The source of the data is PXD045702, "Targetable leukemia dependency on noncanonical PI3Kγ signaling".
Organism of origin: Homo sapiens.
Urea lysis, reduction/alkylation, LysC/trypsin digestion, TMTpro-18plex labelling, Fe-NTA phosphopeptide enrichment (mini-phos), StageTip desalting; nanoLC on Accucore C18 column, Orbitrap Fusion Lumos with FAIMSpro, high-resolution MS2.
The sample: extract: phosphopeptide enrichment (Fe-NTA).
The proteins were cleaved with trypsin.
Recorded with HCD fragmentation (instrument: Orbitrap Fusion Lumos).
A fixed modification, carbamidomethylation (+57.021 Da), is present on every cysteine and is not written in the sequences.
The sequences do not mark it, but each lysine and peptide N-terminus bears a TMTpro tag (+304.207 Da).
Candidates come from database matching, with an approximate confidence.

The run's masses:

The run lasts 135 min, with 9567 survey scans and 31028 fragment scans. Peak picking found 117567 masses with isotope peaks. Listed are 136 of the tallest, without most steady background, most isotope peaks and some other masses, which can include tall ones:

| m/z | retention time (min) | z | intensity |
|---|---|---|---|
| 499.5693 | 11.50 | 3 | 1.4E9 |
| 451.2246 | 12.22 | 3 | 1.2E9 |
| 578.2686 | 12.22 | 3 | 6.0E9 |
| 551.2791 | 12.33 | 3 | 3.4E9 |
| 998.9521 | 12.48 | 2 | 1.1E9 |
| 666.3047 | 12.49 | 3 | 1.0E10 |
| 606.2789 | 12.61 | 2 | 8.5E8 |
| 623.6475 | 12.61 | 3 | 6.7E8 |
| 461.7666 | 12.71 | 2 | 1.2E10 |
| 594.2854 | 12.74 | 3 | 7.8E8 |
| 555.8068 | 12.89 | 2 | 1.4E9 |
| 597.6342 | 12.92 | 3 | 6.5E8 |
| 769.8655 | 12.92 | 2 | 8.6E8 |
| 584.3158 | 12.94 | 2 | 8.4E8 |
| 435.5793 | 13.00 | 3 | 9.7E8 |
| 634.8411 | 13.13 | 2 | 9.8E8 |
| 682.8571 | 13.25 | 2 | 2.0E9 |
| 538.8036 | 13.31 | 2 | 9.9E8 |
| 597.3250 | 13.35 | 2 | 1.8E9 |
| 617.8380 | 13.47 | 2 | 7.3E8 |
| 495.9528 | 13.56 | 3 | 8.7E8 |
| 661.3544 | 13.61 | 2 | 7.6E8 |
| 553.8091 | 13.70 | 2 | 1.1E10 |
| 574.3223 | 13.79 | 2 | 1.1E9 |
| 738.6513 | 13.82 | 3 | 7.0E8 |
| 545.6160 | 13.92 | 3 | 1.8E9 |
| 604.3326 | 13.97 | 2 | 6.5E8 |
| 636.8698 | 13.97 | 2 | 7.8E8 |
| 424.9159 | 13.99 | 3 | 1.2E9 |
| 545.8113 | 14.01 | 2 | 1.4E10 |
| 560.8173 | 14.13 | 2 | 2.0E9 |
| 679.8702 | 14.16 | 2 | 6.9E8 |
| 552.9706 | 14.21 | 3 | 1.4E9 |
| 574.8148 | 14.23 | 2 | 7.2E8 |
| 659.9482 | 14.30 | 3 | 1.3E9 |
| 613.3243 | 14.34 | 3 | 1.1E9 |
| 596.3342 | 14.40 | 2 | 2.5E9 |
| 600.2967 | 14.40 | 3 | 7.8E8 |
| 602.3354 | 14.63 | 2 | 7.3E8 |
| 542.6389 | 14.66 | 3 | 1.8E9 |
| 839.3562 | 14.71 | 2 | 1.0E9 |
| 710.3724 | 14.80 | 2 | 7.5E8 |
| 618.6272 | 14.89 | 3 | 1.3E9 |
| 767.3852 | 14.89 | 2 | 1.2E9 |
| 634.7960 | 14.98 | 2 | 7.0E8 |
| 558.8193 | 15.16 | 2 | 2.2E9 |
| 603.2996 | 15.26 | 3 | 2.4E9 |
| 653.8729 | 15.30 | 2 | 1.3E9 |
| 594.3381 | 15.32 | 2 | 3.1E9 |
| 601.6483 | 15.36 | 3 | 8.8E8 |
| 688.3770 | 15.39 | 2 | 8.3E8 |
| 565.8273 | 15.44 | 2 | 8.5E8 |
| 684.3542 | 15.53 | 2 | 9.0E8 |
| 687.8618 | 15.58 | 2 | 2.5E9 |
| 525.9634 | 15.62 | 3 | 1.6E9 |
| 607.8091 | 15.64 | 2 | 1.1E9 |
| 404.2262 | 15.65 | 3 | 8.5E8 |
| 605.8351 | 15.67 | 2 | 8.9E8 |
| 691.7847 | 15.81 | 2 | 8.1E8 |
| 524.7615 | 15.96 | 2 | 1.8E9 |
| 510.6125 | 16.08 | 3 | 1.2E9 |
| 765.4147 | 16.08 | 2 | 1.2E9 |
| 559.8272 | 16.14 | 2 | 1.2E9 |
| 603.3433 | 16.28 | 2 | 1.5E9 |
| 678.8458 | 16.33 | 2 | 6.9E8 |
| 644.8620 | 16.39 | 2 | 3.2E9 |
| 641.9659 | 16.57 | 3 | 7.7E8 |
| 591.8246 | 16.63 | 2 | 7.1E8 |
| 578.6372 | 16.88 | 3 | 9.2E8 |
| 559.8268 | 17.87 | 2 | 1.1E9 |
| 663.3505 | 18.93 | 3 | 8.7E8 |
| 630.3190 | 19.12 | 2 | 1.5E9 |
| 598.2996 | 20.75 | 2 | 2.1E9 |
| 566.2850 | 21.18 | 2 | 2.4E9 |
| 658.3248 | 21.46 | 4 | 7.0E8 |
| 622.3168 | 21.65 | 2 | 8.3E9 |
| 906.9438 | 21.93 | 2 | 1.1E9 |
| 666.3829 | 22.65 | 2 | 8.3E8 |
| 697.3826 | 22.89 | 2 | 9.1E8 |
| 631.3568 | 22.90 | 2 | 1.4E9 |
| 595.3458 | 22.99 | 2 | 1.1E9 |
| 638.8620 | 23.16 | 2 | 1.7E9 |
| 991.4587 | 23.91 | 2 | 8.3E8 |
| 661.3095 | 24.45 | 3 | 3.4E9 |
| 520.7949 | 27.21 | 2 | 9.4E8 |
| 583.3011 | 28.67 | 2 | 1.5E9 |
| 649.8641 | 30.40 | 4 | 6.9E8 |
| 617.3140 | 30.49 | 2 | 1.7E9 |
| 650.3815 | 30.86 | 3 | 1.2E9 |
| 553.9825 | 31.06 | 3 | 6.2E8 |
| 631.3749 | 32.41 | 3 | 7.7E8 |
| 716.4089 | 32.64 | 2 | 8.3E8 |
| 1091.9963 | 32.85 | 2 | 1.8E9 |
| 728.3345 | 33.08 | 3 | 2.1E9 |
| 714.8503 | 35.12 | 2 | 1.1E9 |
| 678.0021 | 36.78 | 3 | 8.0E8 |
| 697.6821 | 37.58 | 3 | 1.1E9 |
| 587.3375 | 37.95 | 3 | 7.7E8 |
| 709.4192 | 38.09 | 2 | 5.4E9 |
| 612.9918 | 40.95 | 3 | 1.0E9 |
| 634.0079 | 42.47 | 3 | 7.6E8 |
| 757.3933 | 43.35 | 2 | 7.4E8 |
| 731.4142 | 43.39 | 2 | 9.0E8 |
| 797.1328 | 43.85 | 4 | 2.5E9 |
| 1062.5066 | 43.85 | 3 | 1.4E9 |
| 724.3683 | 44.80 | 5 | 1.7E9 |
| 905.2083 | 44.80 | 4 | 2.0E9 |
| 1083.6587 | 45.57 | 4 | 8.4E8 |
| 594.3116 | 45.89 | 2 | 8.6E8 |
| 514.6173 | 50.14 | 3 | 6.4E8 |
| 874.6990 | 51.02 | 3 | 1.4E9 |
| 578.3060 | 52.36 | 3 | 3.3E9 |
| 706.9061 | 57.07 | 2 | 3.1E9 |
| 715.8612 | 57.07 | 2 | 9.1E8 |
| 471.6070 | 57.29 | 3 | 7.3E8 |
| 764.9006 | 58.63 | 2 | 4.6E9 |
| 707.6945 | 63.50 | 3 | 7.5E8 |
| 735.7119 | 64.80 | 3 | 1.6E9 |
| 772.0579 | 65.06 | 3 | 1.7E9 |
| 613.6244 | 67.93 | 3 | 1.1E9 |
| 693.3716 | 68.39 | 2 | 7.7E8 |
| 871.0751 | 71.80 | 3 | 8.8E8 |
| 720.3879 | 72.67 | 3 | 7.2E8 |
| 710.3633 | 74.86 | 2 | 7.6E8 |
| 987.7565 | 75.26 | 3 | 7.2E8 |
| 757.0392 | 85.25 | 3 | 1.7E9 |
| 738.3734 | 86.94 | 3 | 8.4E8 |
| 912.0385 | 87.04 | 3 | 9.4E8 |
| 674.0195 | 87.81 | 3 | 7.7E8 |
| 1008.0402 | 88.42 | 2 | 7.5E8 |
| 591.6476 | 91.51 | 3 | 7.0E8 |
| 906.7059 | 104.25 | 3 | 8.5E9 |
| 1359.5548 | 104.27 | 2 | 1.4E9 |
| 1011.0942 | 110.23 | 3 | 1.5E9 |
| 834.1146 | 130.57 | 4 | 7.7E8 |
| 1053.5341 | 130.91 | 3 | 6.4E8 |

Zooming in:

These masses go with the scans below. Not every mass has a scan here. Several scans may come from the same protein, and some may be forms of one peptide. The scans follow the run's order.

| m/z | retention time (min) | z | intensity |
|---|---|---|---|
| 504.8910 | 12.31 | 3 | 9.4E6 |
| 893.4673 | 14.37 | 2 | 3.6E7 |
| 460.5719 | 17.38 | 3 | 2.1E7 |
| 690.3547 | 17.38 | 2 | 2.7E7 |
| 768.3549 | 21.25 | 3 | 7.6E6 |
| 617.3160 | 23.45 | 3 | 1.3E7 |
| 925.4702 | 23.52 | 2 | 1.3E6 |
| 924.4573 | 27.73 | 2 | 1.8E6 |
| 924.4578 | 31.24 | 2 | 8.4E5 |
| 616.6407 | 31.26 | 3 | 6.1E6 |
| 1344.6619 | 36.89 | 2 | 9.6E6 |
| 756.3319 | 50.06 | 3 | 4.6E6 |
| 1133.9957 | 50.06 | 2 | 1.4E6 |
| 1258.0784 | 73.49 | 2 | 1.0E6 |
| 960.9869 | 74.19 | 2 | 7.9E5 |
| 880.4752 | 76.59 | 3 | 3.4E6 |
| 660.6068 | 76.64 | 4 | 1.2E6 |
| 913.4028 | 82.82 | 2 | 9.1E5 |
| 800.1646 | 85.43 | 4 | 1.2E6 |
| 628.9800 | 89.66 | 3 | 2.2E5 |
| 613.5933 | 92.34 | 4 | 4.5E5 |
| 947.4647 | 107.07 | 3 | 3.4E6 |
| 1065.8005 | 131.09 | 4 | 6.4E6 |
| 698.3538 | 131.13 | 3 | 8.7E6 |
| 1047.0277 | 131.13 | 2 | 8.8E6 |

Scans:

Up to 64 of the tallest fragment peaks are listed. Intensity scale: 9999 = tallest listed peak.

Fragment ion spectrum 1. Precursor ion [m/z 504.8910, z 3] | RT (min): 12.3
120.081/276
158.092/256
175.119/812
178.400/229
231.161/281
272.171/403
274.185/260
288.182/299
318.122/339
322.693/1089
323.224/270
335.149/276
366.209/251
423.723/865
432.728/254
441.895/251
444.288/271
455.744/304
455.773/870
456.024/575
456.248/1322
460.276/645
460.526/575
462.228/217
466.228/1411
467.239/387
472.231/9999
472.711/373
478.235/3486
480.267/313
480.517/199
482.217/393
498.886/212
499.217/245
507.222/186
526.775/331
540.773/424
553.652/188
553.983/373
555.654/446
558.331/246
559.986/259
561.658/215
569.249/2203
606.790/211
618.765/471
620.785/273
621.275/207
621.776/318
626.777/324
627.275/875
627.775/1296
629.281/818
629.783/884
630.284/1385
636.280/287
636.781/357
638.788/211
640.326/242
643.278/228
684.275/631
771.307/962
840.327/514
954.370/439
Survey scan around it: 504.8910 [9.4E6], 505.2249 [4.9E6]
Peak annotations: 120.081 immonium F, 158.092 y_1-NH3, 175.119 y_1, 231.161 b_1++, 288.182 b_2++, 318.122 y_2-NH3, 322.693 b_3-H3PO4++, 335.149 y_2, 366.209 b_4-H3PO4++, 423.723 b_5-H3PO4++, 467.239 b_6-H3PO4++, 472.231 precursor-H3PO4+++, 472.711 b_5++, 482.217 y_3, 498.886 precursor-H2O+++, 499.217 precursor-NH3+++, 507.222 b_6-H2O++, 540.773 b_7-H3PO4++, 558.331 b_2-NH3, 569.249 y_4, 620.785 b_8-H3PO4++, 684.275 y_5, 771.307 y_6, 840.327 y_7-H3PO4, 954.370 y_8-H3PO4
Candidate: RNS(+79.97)SDSFCR
Confidence: near certain
Source protein: Tetratricopeptide repeat protein 14 (TTC14, Q96N46)

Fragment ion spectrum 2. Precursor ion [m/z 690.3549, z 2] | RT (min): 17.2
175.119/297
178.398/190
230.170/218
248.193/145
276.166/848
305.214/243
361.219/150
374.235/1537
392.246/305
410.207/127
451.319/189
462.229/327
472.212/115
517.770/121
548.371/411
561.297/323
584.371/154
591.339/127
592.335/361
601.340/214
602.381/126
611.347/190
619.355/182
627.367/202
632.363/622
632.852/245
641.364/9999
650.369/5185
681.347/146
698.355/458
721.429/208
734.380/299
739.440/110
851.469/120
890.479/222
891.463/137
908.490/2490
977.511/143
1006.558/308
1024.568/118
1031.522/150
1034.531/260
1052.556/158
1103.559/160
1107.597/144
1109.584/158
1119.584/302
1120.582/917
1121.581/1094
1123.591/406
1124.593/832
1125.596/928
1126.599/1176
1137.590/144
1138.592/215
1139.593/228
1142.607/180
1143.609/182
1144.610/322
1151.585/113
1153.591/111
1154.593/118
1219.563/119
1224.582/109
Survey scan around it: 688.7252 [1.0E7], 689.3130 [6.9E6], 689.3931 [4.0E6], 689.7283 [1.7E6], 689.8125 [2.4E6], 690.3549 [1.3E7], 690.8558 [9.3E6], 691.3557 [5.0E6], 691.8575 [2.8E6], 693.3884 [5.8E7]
Peak annotations: 175.119 y_1, 276.166 y_2, 305.214 tag ion, 361.219 b_4-H3PO4++, 410.207 b_4++, 462.229 y_4, 472.212 b_1, 561.297 y_5, 584.371 b_3-H3PO4, 641.364 precursor-H3PO4++, 681.347 precursor-H2O++, 698.355 y_6, 721.429 b_4-H3PO4, 890.479 y_8-H2O, 891.463 y_8-NH3, 908.490 y_8, 1006.558 b_7-H3PO4
Candidate: S(+79.97)PLHVGETR
Confidence: near certain
Source protein: Transcription intermediary factor 1-alpha (TRIM24, O15164)

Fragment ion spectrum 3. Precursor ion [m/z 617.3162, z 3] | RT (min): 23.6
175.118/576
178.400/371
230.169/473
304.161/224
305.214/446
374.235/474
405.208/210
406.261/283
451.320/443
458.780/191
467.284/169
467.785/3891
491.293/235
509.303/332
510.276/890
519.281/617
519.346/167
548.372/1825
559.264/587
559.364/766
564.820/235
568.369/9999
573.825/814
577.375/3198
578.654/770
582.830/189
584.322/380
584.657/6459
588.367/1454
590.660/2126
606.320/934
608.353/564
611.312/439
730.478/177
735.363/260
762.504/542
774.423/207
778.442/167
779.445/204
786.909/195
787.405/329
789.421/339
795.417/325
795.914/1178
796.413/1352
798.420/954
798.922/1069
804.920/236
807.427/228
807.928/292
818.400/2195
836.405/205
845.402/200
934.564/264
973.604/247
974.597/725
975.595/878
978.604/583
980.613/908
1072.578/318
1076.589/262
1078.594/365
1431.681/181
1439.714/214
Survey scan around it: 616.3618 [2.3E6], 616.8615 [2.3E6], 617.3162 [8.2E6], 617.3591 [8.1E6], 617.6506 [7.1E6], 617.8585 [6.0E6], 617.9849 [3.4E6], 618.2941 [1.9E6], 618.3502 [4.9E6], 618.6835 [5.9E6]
Peak annotations: 175.118 y_1, 304.161 y_2, 305.214 tag ion, 405.208 y_3, 458.780 y_5-H2O++, 467.785 y_5++, 491.293 b_1, 509.303 y_6-H3PO4++, 573.825 y_7-H3PO4++, 584.657 precursor-H3PO4+++, 606.320 b_2, 611.312 precursor-H2O+++, 735.363 b_3, 789.421 b_8-H3PO4++, 818.400 b_4-H3PO4, 934.564 y_5
Candidate: WDET(+79.97)PKTER
Confidence: near certain
Source protein: Splicing factor 3B subunit 1 (SF3B1, O75533)

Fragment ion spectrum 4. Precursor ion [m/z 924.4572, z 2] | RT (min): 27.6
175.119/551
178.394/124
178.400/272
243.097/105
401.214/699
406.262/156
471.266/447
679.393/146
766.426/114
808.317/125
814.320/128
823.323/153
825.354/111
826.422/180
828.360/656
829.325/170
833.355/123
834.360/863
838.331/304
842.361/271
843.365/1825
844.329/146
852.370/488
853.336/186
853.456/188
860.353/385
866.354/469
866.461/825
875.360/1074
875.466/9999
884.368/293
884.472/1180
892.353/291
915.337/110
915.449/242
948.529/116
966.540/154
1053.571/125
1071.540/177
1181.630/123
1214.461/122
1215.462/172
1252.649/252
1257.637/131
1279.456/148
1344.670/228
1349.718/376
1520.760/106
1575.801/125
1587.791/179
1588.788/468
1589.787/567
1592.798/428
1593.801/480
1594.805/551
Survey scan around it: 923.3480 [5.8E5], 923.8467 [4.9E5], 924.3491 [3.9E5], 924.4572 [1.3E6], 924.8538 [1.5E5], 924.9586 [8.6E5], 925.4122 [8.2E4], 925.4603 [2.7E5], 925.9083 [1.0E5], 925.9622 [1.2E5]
Peak annotations: 175.119 y_1, 401.214 y_3, 406.262 b_1, 679.393 b_4, 766.426 b_5, 853.456 b_6, 875.466 precursor-H3PO4++, 915.449 precursor-H2O++, 948.529 b_7-H2O, 966.540 b_7, 1053.571 b_8, 1071.540 y_10-H3PO4, 1181.630 b_9, 1257.637 y_12-H3PO4, 1344.670 y_13-H3PO4, 1349.718 b_11-H3PO4
Candidate: TSSVSSISQVS(+79.97)PER
Confidence: near certain
Source protein: Phosphatidylinositol 4-kinase alpha (PI4KA, P42356)

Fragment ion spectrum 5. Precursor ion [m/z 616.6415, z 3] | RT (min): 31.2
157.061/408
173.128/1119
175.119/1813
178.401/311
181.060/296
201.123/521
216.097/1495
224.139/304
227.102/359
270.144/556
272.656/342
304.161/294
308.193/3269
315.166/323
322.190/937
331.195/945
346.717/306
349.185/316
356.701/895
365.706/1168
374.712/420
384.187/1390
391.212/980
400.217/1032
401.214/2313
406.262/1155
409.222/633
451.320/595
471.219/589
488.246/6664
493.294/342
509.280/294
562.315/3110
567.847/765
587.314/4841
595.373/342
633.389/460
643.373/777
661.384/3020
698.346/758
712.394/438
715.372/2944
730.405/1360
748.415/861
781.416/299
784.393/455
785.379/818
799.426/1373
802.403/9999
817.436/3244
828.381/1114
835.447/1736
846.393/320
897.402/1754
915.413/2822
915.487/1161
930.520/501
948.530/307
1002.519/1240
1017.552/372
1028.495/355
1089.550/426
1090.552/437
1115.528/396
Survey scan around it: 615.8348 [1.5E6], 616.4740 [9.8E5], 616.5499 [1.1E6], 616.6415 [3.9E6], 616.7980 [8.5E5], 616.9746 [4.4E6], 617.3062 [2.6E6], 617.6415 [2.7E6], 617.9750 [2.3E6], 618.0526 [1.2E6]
The same neutral mass as scan 4, in a different charge state, but 4 min later. A modification may sit on another residue here, which would move the fragments between the two sites. Recurring here: scan 4's b_1, y_1 and y_3.
Peak annotations: 173.128 int(SI-CO), 175.119 y_1, 201.123 int(SI), 216.097 int(SQ), 227.102 int(PE), 304.161 y_2, 315.166 int(SQV), 349.185 y_6-H2O++, 384.187 y_3-NH3, 401.214 y_3, 406.262 b_1, 471.219 y_4-NH3, 488.246 y_4, 493.294 b_2, 562.315 b_3-H3PO4, 587.314 y_5, 661.384 b_4-H3PO4, 698.346 y_6-NH3, 715.372 y_6, 748.415 b_5-H3PO4, 784.393 y_7-H2O, 785.379 y_7-NH3, 802.403 y_7, 828.381 b_5-H2O, 835.447 b_6-H3PO4, 846.393 b_5, 915.413 b_6-H2O, 915.487 y_8, 948.530 b_7-H3PO4, 1002.519 y_9, 1028.495 b_7-H2O, 1089.550 y_10, 1090.552 y_10 13C, 1115.528 b_8-H2O
Candidate: TSS(+79.97)VSSISQVSPER
Confidence: very likely
Runners-up: TS(+79.97)SVSSISQVSPER, long shot
The doubt is over which residue is modified.
Source protein: Phosphatidylinositol 4-kinase alpha (PI4KA, P42356)

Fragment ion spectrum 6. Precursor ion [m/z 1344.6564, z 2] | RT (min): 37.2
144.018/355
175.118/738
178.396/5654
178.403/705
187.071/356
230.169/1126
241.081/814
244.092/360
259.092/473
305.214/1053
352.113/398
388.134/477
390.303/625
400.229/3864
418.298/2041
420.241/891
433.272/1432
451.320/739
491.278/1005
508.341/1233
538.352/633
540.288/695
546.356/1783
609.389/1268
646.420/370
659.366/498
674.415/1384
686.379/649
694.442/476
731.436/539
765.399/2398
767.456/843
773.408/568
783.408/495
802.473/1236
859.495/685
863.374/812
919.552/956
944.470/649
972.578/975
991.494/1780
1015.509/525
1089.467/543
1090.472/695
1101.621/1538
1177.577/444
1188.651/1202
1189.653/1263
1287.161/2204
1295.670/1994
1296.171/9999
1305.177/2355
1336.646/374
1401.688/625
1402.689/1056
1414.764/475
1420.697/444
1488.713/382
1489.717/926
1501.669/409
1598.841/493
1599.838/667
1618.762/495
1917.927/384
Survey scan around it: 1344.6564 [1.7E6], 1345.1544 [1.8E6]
Peak annotations: 175.118 y_1, 305.214 tag ion, 390.303 a_1, 400.229 y_3, 418.298 b_1, 540.288 y_5-H3PO4, 546.356 b_2, 646.420 a_3, 674.415 b_3, 731.436 b_4, 765.399 y_8-H3PO4, 802.473 b_5, 859.495 b_6, 863.374 y_8, 972.578 b_7, 991.494 y_10-H3PO4, 1089.467 y_10, 1090.472 y_10 13C, 1101.621 b_8, 1188.651 b_9, 1189.653 b_9 13C, 1401.688 y_14-H3PO4, 1402.689 y_14-H3PO4 13C, 1488.713 y_15-H3PO4, 1489.717 y_15-H3PO4 13C, 1598.841 b_13, 1599.838 b_13 13C
Candidate: LQQGAGLESPQGQPEPGAAS(+79.97)PQR as its M+1 isotope
Confidence: very likely
Source protein: Coiled-coil domain-containing protein 86 (CCDC86, Q9H6F5)

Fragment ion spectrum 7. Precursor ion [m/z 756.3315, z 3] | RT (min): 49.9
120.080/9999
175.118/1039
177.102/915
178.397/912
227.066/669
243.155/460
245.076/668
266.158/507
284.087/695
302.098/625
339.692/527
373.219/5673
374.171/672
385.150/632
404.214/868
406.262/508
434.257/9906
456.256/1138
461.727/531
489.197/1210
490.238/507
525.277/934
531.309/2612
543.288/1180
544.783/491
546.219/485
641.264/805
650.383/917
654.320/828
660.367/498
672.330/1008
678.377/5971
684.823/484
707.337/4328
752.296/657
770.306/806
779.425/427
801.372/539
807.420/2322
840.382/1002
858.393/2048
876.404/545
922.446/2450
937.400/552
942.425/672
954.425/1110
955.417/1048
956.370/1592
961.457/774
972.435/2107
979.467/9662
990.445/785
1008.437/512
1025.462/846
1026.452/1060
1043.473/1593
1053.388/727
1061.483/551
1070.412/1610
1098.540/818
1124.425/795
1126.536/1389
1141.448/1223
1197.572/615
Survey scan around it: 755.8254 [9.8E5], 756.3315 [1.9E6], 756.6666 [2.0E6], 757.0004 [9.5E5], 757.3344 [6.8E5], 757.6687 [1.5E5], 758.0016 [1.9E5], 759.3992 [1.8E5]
Peak annotations: 120.080 immonium F, 175.118 y_1, 227.066 int(ED-H2O), 245.076 int(ED), 284.087 int(EDG-H2O), 302.098 int(EDG), 373.219 y_3, 374.171 int(PFE), 406.262 a_1, 434.257 b_1, 456.256 y_4-H3PO4, 489.197 int(PFED), 531.309 b_2, 543.288 y_5-H3PO4, 546.219 int(PFEDG), 641.264 y_5, 650.383 a_3, 660.367 b_3-H2O, 672.330 y_6-H3PO4, 678.377 b_3, 752.296 y_6-H2O, 770.306 y_6, 779.425 a_4, 801.372 y_7-H3PO4, 807.420 b_4, 858.393 y_8-H3PO4, 922.446 b_5, 956.370 y_8, 961.457 b_6-H2O, 972.435 y_9-H3PO4, 979.467 b_6, 1043.473 y_10-H3PO4, 1053.388 y_9-NH3, 1070.412 y_9, 1098.540 a_7, 1124.425 y_10-NH3, 1126.536 b_7, 1141.448 y_10, 1197.572 b_8
Candidate: EPFEDGFANGEEST(+79.97)PTR
Confidence: very likely
Source protein: Solute carrier family 12 member 2 (SLC12A2, P55011)

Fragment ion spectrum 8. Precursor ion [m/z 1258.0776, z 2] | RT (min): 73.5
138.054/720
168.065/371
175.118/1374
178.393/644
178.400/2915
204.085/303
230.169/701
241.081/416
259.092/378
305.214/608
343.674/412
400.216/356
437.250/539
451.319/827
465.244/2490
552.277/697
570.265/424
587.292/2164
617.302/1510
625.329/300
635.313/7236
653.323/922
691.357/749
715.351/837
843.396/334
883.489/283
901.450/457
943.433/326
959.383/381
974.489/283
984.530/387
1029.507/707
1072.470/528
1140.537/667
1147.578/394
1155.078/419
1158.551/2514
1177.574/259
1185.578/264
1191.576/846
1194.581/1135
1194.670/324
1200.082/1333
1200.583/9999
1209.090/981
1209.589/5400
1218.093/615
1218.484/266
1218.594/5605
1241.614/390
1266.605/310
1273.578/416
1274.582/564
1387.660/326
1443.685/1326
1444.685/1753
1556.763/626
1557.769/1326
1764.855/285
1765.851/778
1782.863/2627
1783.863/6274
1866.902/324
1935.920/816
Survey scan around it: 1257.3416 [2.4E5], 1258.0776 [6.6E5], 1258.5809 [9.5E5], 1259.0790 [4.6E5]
Peak annotations: 175.118 y_1, 305.214 tag ion, 437.250 a_1, 465.244 b_1, 552.277 b_2, 570.265 y_4-NH3, 587.292 y_4, 635.313 b_3-H3PO4, 715.351 y_5, 901.450 y_7, 959.383 b_5, 974.489 b_6-H3PO4, 1029.507 y_8, 1072.470 b_6, 1140.537 y_9-H2O, 1158.551 y_9, 1209.090 precursor-H3PO4++, 1273.578 y_10, 1274.582 y_10 13C, 1443.685 y_12, 1444.685 y_12 13C, 1556.763 y_13, 1764.855 y_15-H2O, 1782.863 y_15
Candidate: CST(+79.97)PELGLDEQSVQPWER
Confidence: near certain
Source protein: KAT8 regulatory NSL complex subunit 1 (KANSL1, Q7Z3B3)

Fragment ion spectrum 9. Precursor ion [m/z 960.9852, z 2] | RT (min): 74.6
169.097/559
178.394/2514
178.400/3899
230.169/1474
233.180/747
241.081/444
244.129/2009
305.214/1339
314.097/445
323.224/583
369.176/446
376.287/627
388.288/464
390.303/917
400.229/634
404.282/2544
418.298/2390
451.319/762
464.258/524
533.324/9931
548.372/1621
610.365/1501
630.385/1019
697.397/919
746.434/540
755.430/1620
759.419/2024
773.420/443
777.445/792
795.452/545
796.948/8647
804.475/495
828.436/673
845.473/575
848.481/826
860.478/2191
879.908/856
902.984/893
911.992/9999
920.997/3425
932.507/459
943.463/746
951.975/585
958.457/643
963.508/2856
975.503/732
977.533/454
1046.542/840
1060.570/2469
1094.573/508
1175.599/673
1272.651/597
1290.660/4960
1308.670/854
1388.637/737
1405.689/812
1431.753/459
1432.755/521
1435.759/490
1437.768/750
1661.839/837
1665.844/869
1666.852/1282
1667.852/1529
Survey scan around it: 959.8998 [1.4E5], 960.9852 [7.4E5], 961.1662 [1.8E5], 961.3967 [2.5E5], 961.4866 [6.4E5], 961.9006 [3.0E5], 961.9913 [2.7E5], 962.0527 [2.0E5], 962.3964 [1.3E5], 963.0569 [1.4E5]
Peak annotations: 305.214 tag ion, 390.303 a_1, 418.298 b_1, 533.324 b_2, 746.434 y_4-H3PO4, 755.430 b_9++, 777.445 b_4, 796.948 b_10-H3PO4++, 845.473 b_11-H3PO4++, 848.481 b_5, 860.478 y_6-H3PO4, 911.992 precursor-H3PO4++, 951.975 precursor-H2O++, 958.457 y_6, 963.508 b_6, 975.503 y_7-H3PO4, 1046.542 y_8-H3PO4, 1290.660 y_10-H3PO4, 1388.637 y_10, 1405.689 y_11-H3PO4
Candidate: LDPFADGGKT(+79.97)PD
Confidence: near certain
Source protein: Splicing factor 3B subunit 1 (SF3B1, O75533)

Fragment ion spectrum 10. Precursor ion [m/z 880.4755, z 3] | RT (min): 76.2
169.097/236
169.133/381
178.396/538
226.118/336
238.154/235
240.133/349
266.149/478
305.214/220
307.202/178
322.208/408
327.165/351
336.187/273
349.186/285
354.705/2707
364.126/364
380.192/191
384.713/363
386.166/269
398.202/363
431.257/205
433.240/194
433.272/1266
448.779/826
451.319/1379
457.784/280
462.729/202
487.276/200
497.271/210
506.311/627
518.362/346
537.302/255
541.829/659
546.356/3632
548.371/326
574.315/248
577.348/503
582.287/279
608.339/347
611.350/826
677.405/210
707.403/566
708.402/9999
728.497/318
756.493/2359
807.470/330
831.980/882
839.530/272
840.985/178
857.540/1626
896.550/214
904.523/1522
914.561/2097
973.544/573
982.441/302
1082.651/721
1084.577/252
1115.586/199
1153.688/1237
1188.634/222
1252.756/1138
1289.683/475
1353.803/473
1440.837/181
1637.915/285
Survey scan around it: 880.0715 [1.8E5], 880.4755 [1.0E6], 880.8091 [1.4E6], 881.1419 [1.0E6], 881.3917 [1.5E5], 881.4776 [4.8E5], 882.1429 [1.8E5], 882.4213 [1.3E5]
Peak annotations: 169.097 int(PA), 226.118 int(GPA), 240.133 int(PAA), 305.214 tag ion, 327.165 int(TGPA), 354.705 y_3++, 364.126 int(S(+79.97)PV), 433.272 b_1, 451.319 y_1, 487.276 y_6-H3PO4++, 518.362 a_2, 537.302 int(PITGPA), 546.356 b_2, 611.350 y_2, 708.402 y_3, 728.497 a_4, 756.493 b_4, 807.470 y_4, 839.530 b_5-H2O, 857.540 b_5, 896.550 b_6-H2O, 904.523 y_5, 914.561 b_6, 973.544 y_6-H3PO4, 1082.651 b_8, 1153.688 b_9, 1188.634 y_8-H3PO4, 1252.756 b_10, 1289.683 y_9-H3PO4, 1353.803 b_11, 1440.837 b_12, 1637.915 b_14-H3PO4
Candidate: QIPITGPAAVTSQS(+79.97)PVPCK
Confidence: near certain
Source protein: Regulator of MON1-CCZ1 complex (RMC1, Q96DM3)

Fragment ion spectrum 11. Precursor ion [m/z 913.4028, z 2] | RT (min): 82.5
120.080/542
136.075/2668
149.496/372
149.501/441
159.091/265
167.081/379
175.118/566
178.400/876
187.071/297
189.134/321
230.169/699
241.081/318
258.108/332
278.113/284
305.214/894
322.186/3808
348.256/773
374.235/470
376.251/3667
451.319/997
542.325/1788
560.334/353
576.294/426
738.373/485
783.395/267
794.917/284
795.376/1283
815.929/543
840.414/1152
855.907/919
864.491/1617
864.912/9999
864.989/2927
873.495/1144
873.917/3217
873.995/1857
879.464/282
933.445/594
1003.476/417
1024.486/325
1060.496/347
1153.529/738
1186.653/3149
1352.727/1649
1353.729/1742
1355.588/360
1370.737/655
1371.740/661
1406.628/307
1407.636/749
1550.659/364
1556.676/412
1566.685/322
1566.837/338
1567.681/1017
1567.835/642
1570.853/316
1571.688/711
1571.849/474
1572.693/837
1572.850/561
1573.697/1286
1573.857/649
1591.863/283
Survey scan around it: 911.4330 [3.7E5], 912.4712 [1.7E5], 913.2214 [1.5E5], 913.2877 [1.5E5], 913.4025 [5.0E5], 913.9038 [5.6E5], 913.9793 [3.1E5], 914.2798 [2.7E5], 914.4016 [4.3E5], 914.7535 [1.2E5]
Peak annotations: 120.080 immonium F, 159.091 immonium W, 175.118 y_1, 305.214 tag ion, 322.186 y_2, 576.294 b_3-H3PO4, 795.376 y_6, 933.445 b_6-H3PO4, 1406.628 b_10-H3PO4
Candidate: S(+79.97)SDELDAWTDFR
Confidence: likely
Runners-up: SS(+79.97)DELDAWTDFR, long shot
The doubt is over which residue is modified.
Source protein: Forkhead box protein O3 (FOXO3, O43524)

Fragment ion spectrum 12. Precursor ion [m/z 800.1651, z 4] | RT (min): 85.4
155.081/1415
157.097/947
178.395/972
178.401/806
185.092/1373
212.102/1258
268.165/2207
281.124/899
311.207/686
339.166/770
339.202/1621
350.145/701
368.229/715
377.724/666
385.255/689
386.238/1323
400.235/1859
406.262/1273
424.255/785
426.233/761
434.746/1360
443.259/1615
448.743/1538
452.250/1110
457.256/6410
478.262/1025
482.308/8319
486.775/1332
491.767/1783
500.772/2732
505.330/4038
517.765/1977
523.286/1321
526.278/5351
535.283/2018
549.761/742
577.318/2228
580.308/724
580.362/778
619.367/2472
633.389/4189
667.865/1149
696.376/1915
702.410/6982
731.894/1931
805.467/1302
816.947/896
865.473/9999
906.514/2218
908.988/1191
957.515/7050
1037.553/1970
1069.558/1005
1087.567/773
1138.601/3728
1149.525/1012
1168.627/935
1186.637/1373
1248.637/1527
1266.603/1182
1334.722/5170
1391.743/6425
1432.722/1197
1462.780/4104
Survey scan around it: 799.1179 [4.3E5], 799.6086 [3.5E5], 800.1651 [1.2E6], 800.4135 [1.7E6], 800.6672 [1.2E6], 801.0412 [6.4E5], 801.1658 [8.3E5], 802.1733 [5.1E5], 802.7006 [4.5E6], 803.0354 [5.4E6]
Peak annotations: 155.081 int(PG), 157.097 int(PS-CO), 185.092 int(PS), 212.102 int(PN), 268.165 int(PGL), 339.166 int(PSPG), 339.202 int(PGLA), 368.229 y_3-NH3, 385.255 y_3, 406.262 b_1, 452.250 int(PSPGL), 482.308 y_4, 505.330 b_2, 523.286 int(PSPGLA), 577.318 y_17+++, 619.367 y_5, 633.389 b_3, 667.865 y_12++, 696.376 y_13++, 702.410 b_4-H3PO4, 731.894 y_14++, 805.467 y_7, 816.947 y_16++, 865.473 y_17++, 906.514 y_8, 908.988 y_18++, 957.515 y_19++, 1037.553 y_9, 1087.567 b_8-H3PO4, 1138.601 y_10, 1186.637 b_9-H3PO4, 1266.603 b_9-H2O, 1334.722 y_12, 1391.743 y_13, 1462.780 y_14
Candidate: TVQS(+79.97)PNSSVPSPGLAGPVTMTSVHPPIR
Confidence: near certain
Source protein: Transcription intermediary factor 1-alpha (TRIM24, O15164)

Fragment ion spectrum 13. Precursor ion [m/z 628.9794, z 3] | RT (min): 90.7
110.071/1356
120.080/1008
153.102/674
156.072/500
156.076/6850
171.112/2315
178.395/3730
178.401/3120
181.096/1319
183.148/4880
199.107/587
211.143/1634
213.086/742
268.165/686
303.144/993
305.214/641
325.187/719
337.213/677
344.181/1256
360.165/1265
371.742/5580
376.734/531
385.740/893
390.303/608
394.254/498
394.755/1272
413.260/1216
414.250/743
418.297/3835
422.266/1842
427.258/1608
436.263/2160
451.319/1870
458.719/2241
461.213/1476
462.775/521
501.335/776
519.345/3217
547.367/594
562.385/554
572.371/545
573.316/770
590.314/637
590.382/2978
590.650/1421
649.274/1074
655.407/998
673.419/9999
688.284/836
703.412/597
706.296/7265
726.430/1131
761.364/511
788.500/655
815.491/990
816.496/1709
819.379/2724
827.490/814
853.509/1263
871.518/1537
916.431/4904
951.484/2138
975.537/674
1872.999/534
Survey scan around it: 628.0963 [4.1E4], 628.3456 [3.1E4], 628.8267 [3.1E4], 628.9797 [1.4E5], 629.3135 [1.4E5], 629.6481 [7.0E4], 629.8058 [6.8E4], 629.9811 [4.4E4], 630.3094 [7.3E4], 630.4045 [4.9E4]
Peak annotations: 110.071 immonium H, 120.080 immonium F, 156.076 y_1, 171.112 int(LG), 181.096 int(PT-H2O), 183.148 int(PL-CO), 199.107 int(PT), 211.143 int(PL), 268.165 int(PLG), 303.144 y_2, 305.214 tag ion, 325.187 int(PLGG), 360.165 y_3, 390.303 a_1, 418.297 b_1, 458.719 y_9++, 461.213 y_4, 501.335 b_2-H2O, 519.345 b_2, 562.385 a_3, 572.371 b_3-H2O, 590.382 b_3, 649.274 y_6, 673.419 b_4-H3PO4, 688.284 y_7-H2O, 706.296 y_7, 819.379 y_8, 871.518 b_6-H3PO4, 916.431 y_9, 951.484 b_6-H2O
Candidate: LTAT(+79.97)PTPLGGMTGFH
Confidence: near certain
Source protein: Splicing factor 3B subunit 1 (SF3B1, O75533)

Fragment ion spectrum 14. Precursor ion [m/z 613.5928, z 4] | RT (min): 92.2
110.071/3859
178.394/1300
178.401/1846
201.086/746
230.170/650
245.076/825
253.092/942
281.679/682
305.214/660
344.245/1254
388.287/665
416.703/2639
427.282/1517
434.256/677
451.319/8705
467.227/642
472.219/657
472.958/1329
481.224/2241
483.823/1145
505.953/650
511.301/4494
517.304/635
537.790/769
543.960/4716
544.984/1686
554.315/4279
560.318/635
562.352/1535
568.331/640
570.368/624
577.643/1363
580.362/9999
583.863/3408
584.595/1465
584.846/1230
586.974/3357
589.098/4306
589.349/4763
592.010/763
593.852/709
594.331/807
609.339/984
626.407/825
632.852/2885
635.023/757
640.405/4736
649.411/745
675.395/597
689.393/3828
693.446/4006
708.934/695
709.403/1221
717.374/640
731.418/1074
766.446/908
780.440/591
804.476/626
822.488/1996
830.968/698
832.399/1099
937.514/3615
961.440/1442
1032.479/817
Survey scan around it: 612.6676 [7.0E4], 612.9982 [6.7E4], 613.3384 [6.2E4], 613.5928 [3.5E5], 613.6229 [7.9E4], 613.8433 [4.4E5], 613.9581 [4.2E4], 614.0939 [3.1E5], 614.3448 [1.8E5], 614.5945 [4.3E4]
Peak annotations: 110.071 immonium H, 201.086 int(AE), 245.076 int(DE), 253.092 int(HD), 281.679 y_2-H2O++, 305.214 tag ion, 344.245 b_3++, 427.282 b_5-H3PO4++, 451.319 y_1, 483.823 b_6-H3PO4++, 537.790 y_6++, 543.960 b_11+++, 562.352 y_2-H2O, 568.331 b_7++, 580.362 y_2, 583.863 b_8-H3PO4++, 586.974 b_12+++, 589.098 precursor-H3PO4++++, 589.349 precursor-H3PO4++++ 13C, 594.331 y_7++, 609.339 precursor-NH3++++, 632.852 b_8++, 640.405 b_9-H3PO4++, 689.393 b_9++, 693.446 y_3, 708.934 b_10-H3PO4++, 766.446 b_11-H3PO4++, 804.476 y_4-H2O, 822.488 y_4, 830.968 b_12-H3PO4++, 937.514 y_5
Candidate: LLRPS(+79.97)LAELHDELEK
Confidence: near certain
Source protein: Solute carrier family 12 member 2 (SLC12A2, P55011)

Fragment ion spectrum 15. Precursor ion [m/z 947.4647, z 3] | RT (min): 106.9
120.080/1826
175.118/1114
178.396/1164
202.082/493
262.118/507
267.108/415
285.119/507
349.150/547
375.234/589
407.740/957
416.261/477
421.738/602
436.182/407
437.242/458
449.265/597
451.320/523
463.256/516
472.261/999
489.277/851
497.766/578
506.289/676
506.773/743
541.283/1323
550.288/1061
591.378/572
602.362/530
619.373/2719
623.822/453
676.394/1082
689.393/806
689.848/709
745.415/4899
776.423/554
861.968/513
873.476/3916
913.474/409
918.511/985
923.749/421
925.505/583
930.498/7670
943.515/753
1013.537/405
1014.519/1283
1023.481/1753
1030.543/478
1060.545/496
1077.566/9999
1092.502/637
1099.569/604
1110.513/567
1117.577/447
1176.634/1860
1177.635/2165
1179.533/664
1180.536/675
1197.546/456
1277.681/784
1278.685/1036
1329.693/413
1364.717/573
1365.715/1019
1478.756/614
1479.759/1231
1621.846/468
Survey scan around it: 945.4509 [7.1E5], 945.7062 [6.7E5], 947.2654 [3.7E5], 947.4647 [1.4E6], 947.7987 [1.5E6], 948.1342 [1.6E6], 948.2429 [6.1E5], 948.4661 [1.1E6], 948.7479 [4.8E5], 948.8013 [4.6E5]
Peak annotations: 120.080 immonium F, 175.118 y_1, 202.082 int(NS), 262.118 int(FN), 349.150 int(SFN), 375.234 y_3, 436.182 int(SSFN), 437.242 y_8++, 449.265 b_2, 489.277 y_4, 506.289 b_3, 591.378 a_4, 602.362 y_5, 619.373 b_4, 676.394 b_5, 689.393 y_6, 745.415 b_6-H3PO4, 776.423 y_7, 873.476 y_8, 913.474 y_9-NH3, 930.498 y_9, 943.515 b_8-H3PO4, 1023.481 b_8-H2O, 1030.543 b_9-H3PO4, 1060.545 y_10-NH3, 1077.566 y_10, 1110.513 b_9-H2O, 1117.577 b_10-H3PO4, 1176.634 y_11, 1177.635 y_11 13C, 1197.546 b_10-H2O, 1277.681 y_12, 1278.685 y_12 13C, 1364.717 y_13, 1478.756 y_14
Candidate: GSGLGS(+79.97)PTSSFNSTVFGPSSLNSLR
Confidence: near certain
Source protein: Forkhead box protein O3 (FOXO3, O43524)

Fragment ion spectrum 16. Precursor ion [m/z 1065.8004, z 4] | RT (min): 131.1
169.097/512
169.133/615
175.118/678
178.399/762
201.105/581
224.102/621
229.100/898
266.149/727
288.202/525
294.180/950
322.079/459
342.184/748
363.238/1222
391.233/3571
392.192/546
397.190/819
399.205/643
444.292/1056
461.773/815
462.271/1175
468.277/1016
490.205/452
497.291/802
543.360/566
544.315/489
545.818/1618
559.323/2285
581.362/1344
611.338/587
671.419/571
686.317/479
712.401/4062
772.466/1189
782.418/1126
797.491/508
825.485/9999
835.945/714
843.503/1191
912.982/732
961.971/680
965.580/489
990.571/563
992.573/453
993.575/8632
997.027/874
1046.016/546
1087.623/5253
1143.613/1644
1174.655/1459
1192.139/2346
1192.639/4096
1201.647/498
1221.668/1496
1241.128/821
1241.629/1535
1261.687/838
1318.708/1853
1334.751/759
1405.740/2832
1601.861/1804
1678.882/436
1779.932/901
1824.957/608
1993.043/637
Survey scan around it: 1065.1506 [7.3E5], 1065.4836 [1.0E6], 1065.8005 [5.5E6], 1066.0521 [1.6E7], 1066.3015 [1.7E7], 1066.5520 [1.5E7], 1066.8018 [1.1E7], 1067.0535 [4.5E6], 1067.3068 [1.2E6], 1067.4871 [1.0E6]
Peak annotations: 169.097 int(PA), 175.118 y_1, 201.105 int(PM-CO), 229.100 int(PM), 266.149 int(PAP), 288.202 y_2, 294.180 int(PPV), 322.079 int(PGS(+79.97)), 342.184 int(MLP), 391.233 int(PPPV), 397.190 int(PAPM), 399.205 int(PMLG), 444.292 y_4, 462.271 int(PPVPA), 468.277 b_1, 543.360 y_5, 544.315 y_10++, 559.323 int(PPPVPA), 581.362 b_2, 671.419 y_6, 712.401 b_3, 772.466 y_7, 797.491 a_4, 825.485 b_4, 835.945 y_17-H3PO4++, 843.503 y_8, 912.982 y_19-H3PO4++, 961.971 y_19++, 965.580 a_6, 990.571 y_9, 993.575 b_6, 997.027 y_21-H3PO4++, 1046.016 y_21++, 1087.623 y_10, 1143.613 y_24-H3PO4++, 1174.655 y_11, 1192.139 y_25-H3PO4++, 1192.639 y_25-H3PO4++ 13C, 1221.668 b_8, 1241.128 y_25++, 1241.629 y_25++ 13C, 1261.687 y_12, 1318.708 y_13, 1334.751 b_9, 1405.740 y_14, 1601.861 y_16, 1678.882 b_13, 1779.932 b_14, 1824.957 y_19-H3PO4, 1993.043 y_21-H3PO4
Candidate: YLMLPAPMLGSAETPPPVPAPGS(+79.97)PVSGSSPFATQVGVIR
Confidence: near certain
Source protein: Transcription intermediary factor 1-alpha (TRIM24, O15164)

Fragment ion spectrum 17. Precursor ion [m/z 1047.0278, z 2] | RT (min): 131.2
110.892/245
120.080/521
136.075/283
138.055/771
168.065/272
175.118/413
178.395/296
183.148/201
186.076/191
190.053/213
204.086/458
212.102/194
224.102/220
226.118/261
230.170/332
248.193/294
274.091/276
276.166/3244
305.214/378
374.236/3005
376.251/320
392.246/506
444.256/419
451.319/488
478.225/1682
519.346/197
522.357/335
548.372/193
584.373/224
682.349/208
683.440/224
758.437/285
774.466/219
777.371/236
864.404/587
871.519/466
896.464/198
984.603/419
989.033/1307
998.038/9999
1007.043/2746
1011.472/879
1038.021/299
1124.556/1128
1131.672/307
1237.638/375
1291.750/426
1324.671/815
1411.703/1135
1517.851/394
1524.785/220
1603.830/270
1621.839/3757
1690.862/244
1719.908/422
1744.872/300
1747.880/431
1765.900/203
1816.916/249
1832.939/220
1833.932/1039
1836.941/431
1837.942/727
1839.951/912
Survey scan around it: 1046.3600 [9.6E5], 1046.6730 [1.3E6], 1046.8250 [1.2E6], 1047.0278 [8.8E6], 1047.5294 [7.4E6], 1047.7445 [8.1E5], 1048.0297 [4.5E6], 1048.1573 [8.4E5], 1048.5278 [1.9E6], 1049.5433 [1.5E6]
Peak annotations: 120.080 immonium F, 175.118 y_1, 276.166 y_2, 305.214 tag ion, 478.225 y_4, 584.373 b_3-H3PO4, 682.349 b_3, 758.437 b_5-H3PO4, 777.371 y_7, 864.404 y_8, 871.519 b_6-H3PO4, 984.603 b_7-H3PO4, 998.038 precursor-H3PO4++, 1011.472 y_9, 1038.021 precursor-H2O++, 1124.556 y_10, 1131.672 b_8-H3PO4, 1237.638 y_11, 1324.671 y_12, 1411.703 y_13, 1517.851 b_12-H3PO4, 1524.785 y_14, 1603.830 y_15-H2O, 1621.839 y_15, 1719.908 b_14-H3PO4
Candidate: S(+79.97)PLSSILFSALDSDTR
Confidence: near certain
Source protein: KAT8 regulatory NSL complex subunit 1 (KANSL1, Q7Z3B3)

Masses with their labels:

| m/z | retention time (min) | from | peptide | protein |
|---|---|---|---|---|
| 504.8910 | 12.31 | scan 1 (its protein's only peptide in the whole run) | RNS(+79.97)SDSFCR | TTC14 (rests on one peptide) |
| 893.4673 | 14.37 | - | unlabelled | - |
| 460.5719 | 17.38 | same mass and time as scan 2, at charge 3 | S(+79.97)PLHVGETR | TRIM24 |
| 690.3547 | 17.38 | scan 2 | S(+79.97)PLHVGETR | TRIM24 |
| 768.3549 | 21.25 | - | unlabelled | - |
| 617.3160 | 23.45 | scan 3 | WDET(+79.97)PKTER | SF3B1 |
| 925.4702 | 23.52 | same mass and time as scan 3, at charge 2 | WDET(+79.97)PKTER | SF3B1 |
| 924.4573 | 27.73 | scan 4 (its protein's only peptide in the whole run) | TSSVSSISQVS(+79.97)PER | PI4KA (rests on one peptide) |
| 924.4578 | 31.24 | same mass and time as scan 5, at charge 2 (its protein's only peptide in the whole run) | TSS(+79.97)VSSISQVSPER (site uncertain) | PI4KA (rests on one peptide) |
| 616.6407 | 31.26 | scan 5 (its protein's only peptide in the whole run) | TSS(+79.97)VSSISQVSPER (site uncertain) | PI4KA (rests on one peptide) |
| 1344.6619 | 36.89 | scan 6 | LQQGAGLESPQGQPEPGAAS(+79.97)PQR as its M+1 isotope | CCDC86 |
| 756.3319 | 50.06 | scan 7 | EPFEDGFANGEEST(+79.97)PTR | SLC12A2 |
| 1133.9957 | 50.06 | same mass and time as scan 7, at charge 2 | EPFEDGFANGEEST(+79.97)PTR | SLC12A2 |
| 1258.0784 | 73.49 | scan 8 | CST(+79.97)PELGLDEQSVQPWER | KANSL1 |
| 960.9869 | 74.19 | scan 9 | LDPFADGGKT(+79.97)PD | SF3B1 |
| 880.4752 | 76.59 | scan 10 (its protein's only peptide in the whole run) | QIPITGPAAVTSQS(+79.97)PVPCK | RMC1 (rests on one peptide) |
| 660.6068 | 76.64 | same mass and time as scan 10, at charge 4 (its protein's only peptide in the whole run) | QIPITGPAAVTSQS(+79.97)PVPCK | RMC1 (rests on one peptide) |
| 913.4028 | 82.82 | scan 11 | S(+79.97)SDELDAWTDFR (site uncertain) | FOXO3 |
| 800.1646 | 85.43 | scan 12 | TVQS(+79.97)PNSSVPSPGLAGPVTMTSVHPPIR | TRIM24 |
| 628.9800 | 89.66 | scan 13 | LTAT(+79.97)PTPLGGMTGFH | SF3B1 |
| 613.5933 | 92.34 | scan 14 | LLRPS(+79.97)LAELHDELEK | SLC12A2 |
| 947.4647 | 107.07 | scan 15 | GSGLGS(+79.97)PTSSFNSTVFGPSSLNSLR | FOXO3 |
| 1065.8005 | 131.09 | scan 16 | YLMLPAPMLGSAETPPPVPAPGS(+79.97)PVSGSSPFATQVGVIR | TRIM24 |
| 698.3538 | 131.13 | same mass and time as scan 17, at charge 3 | S(+79.97)PLSSILFSALDSDTR | KANSL1 |
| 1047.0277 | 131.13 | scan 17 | S(+79.97)PLSSILFSALDSDTR | KANSL1 |

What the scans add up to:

- Scans 2, 12 and 16: 3 peptides of Transcription intermediary factor 1-alpha (TRIM24, O15164). These scans cover residues 88-126, 657-684 and 811-819 of its 1050 residues.
- Scans 3, 9 and 13: 3 peptides of Splicing factor 3B subunit 1 (SF3B1, O75533). These scans cover residues 133-144, 293-301 and 431-445 of its 1304 residues.
- Scans 7 and 14: 2 peptides of Solute carrier family 12 member 2 (SLC12A2, P55011). These scans cover residues 238-269 of its 1212 residues.
- Scans 8 and 17: 2 peptides of KAT8 regulatory NSL complex subunit 1 (KANSL1, Q7Z3B3). These scans cover residues 268-283 and 1020-1037 of its 1105 residues.
- Scans 11 and 15: 2 peptides of Forkhead box protein O3 (FOXO3, O43524). These scans cover residues 299-310 and 420-444 of its 673 residues.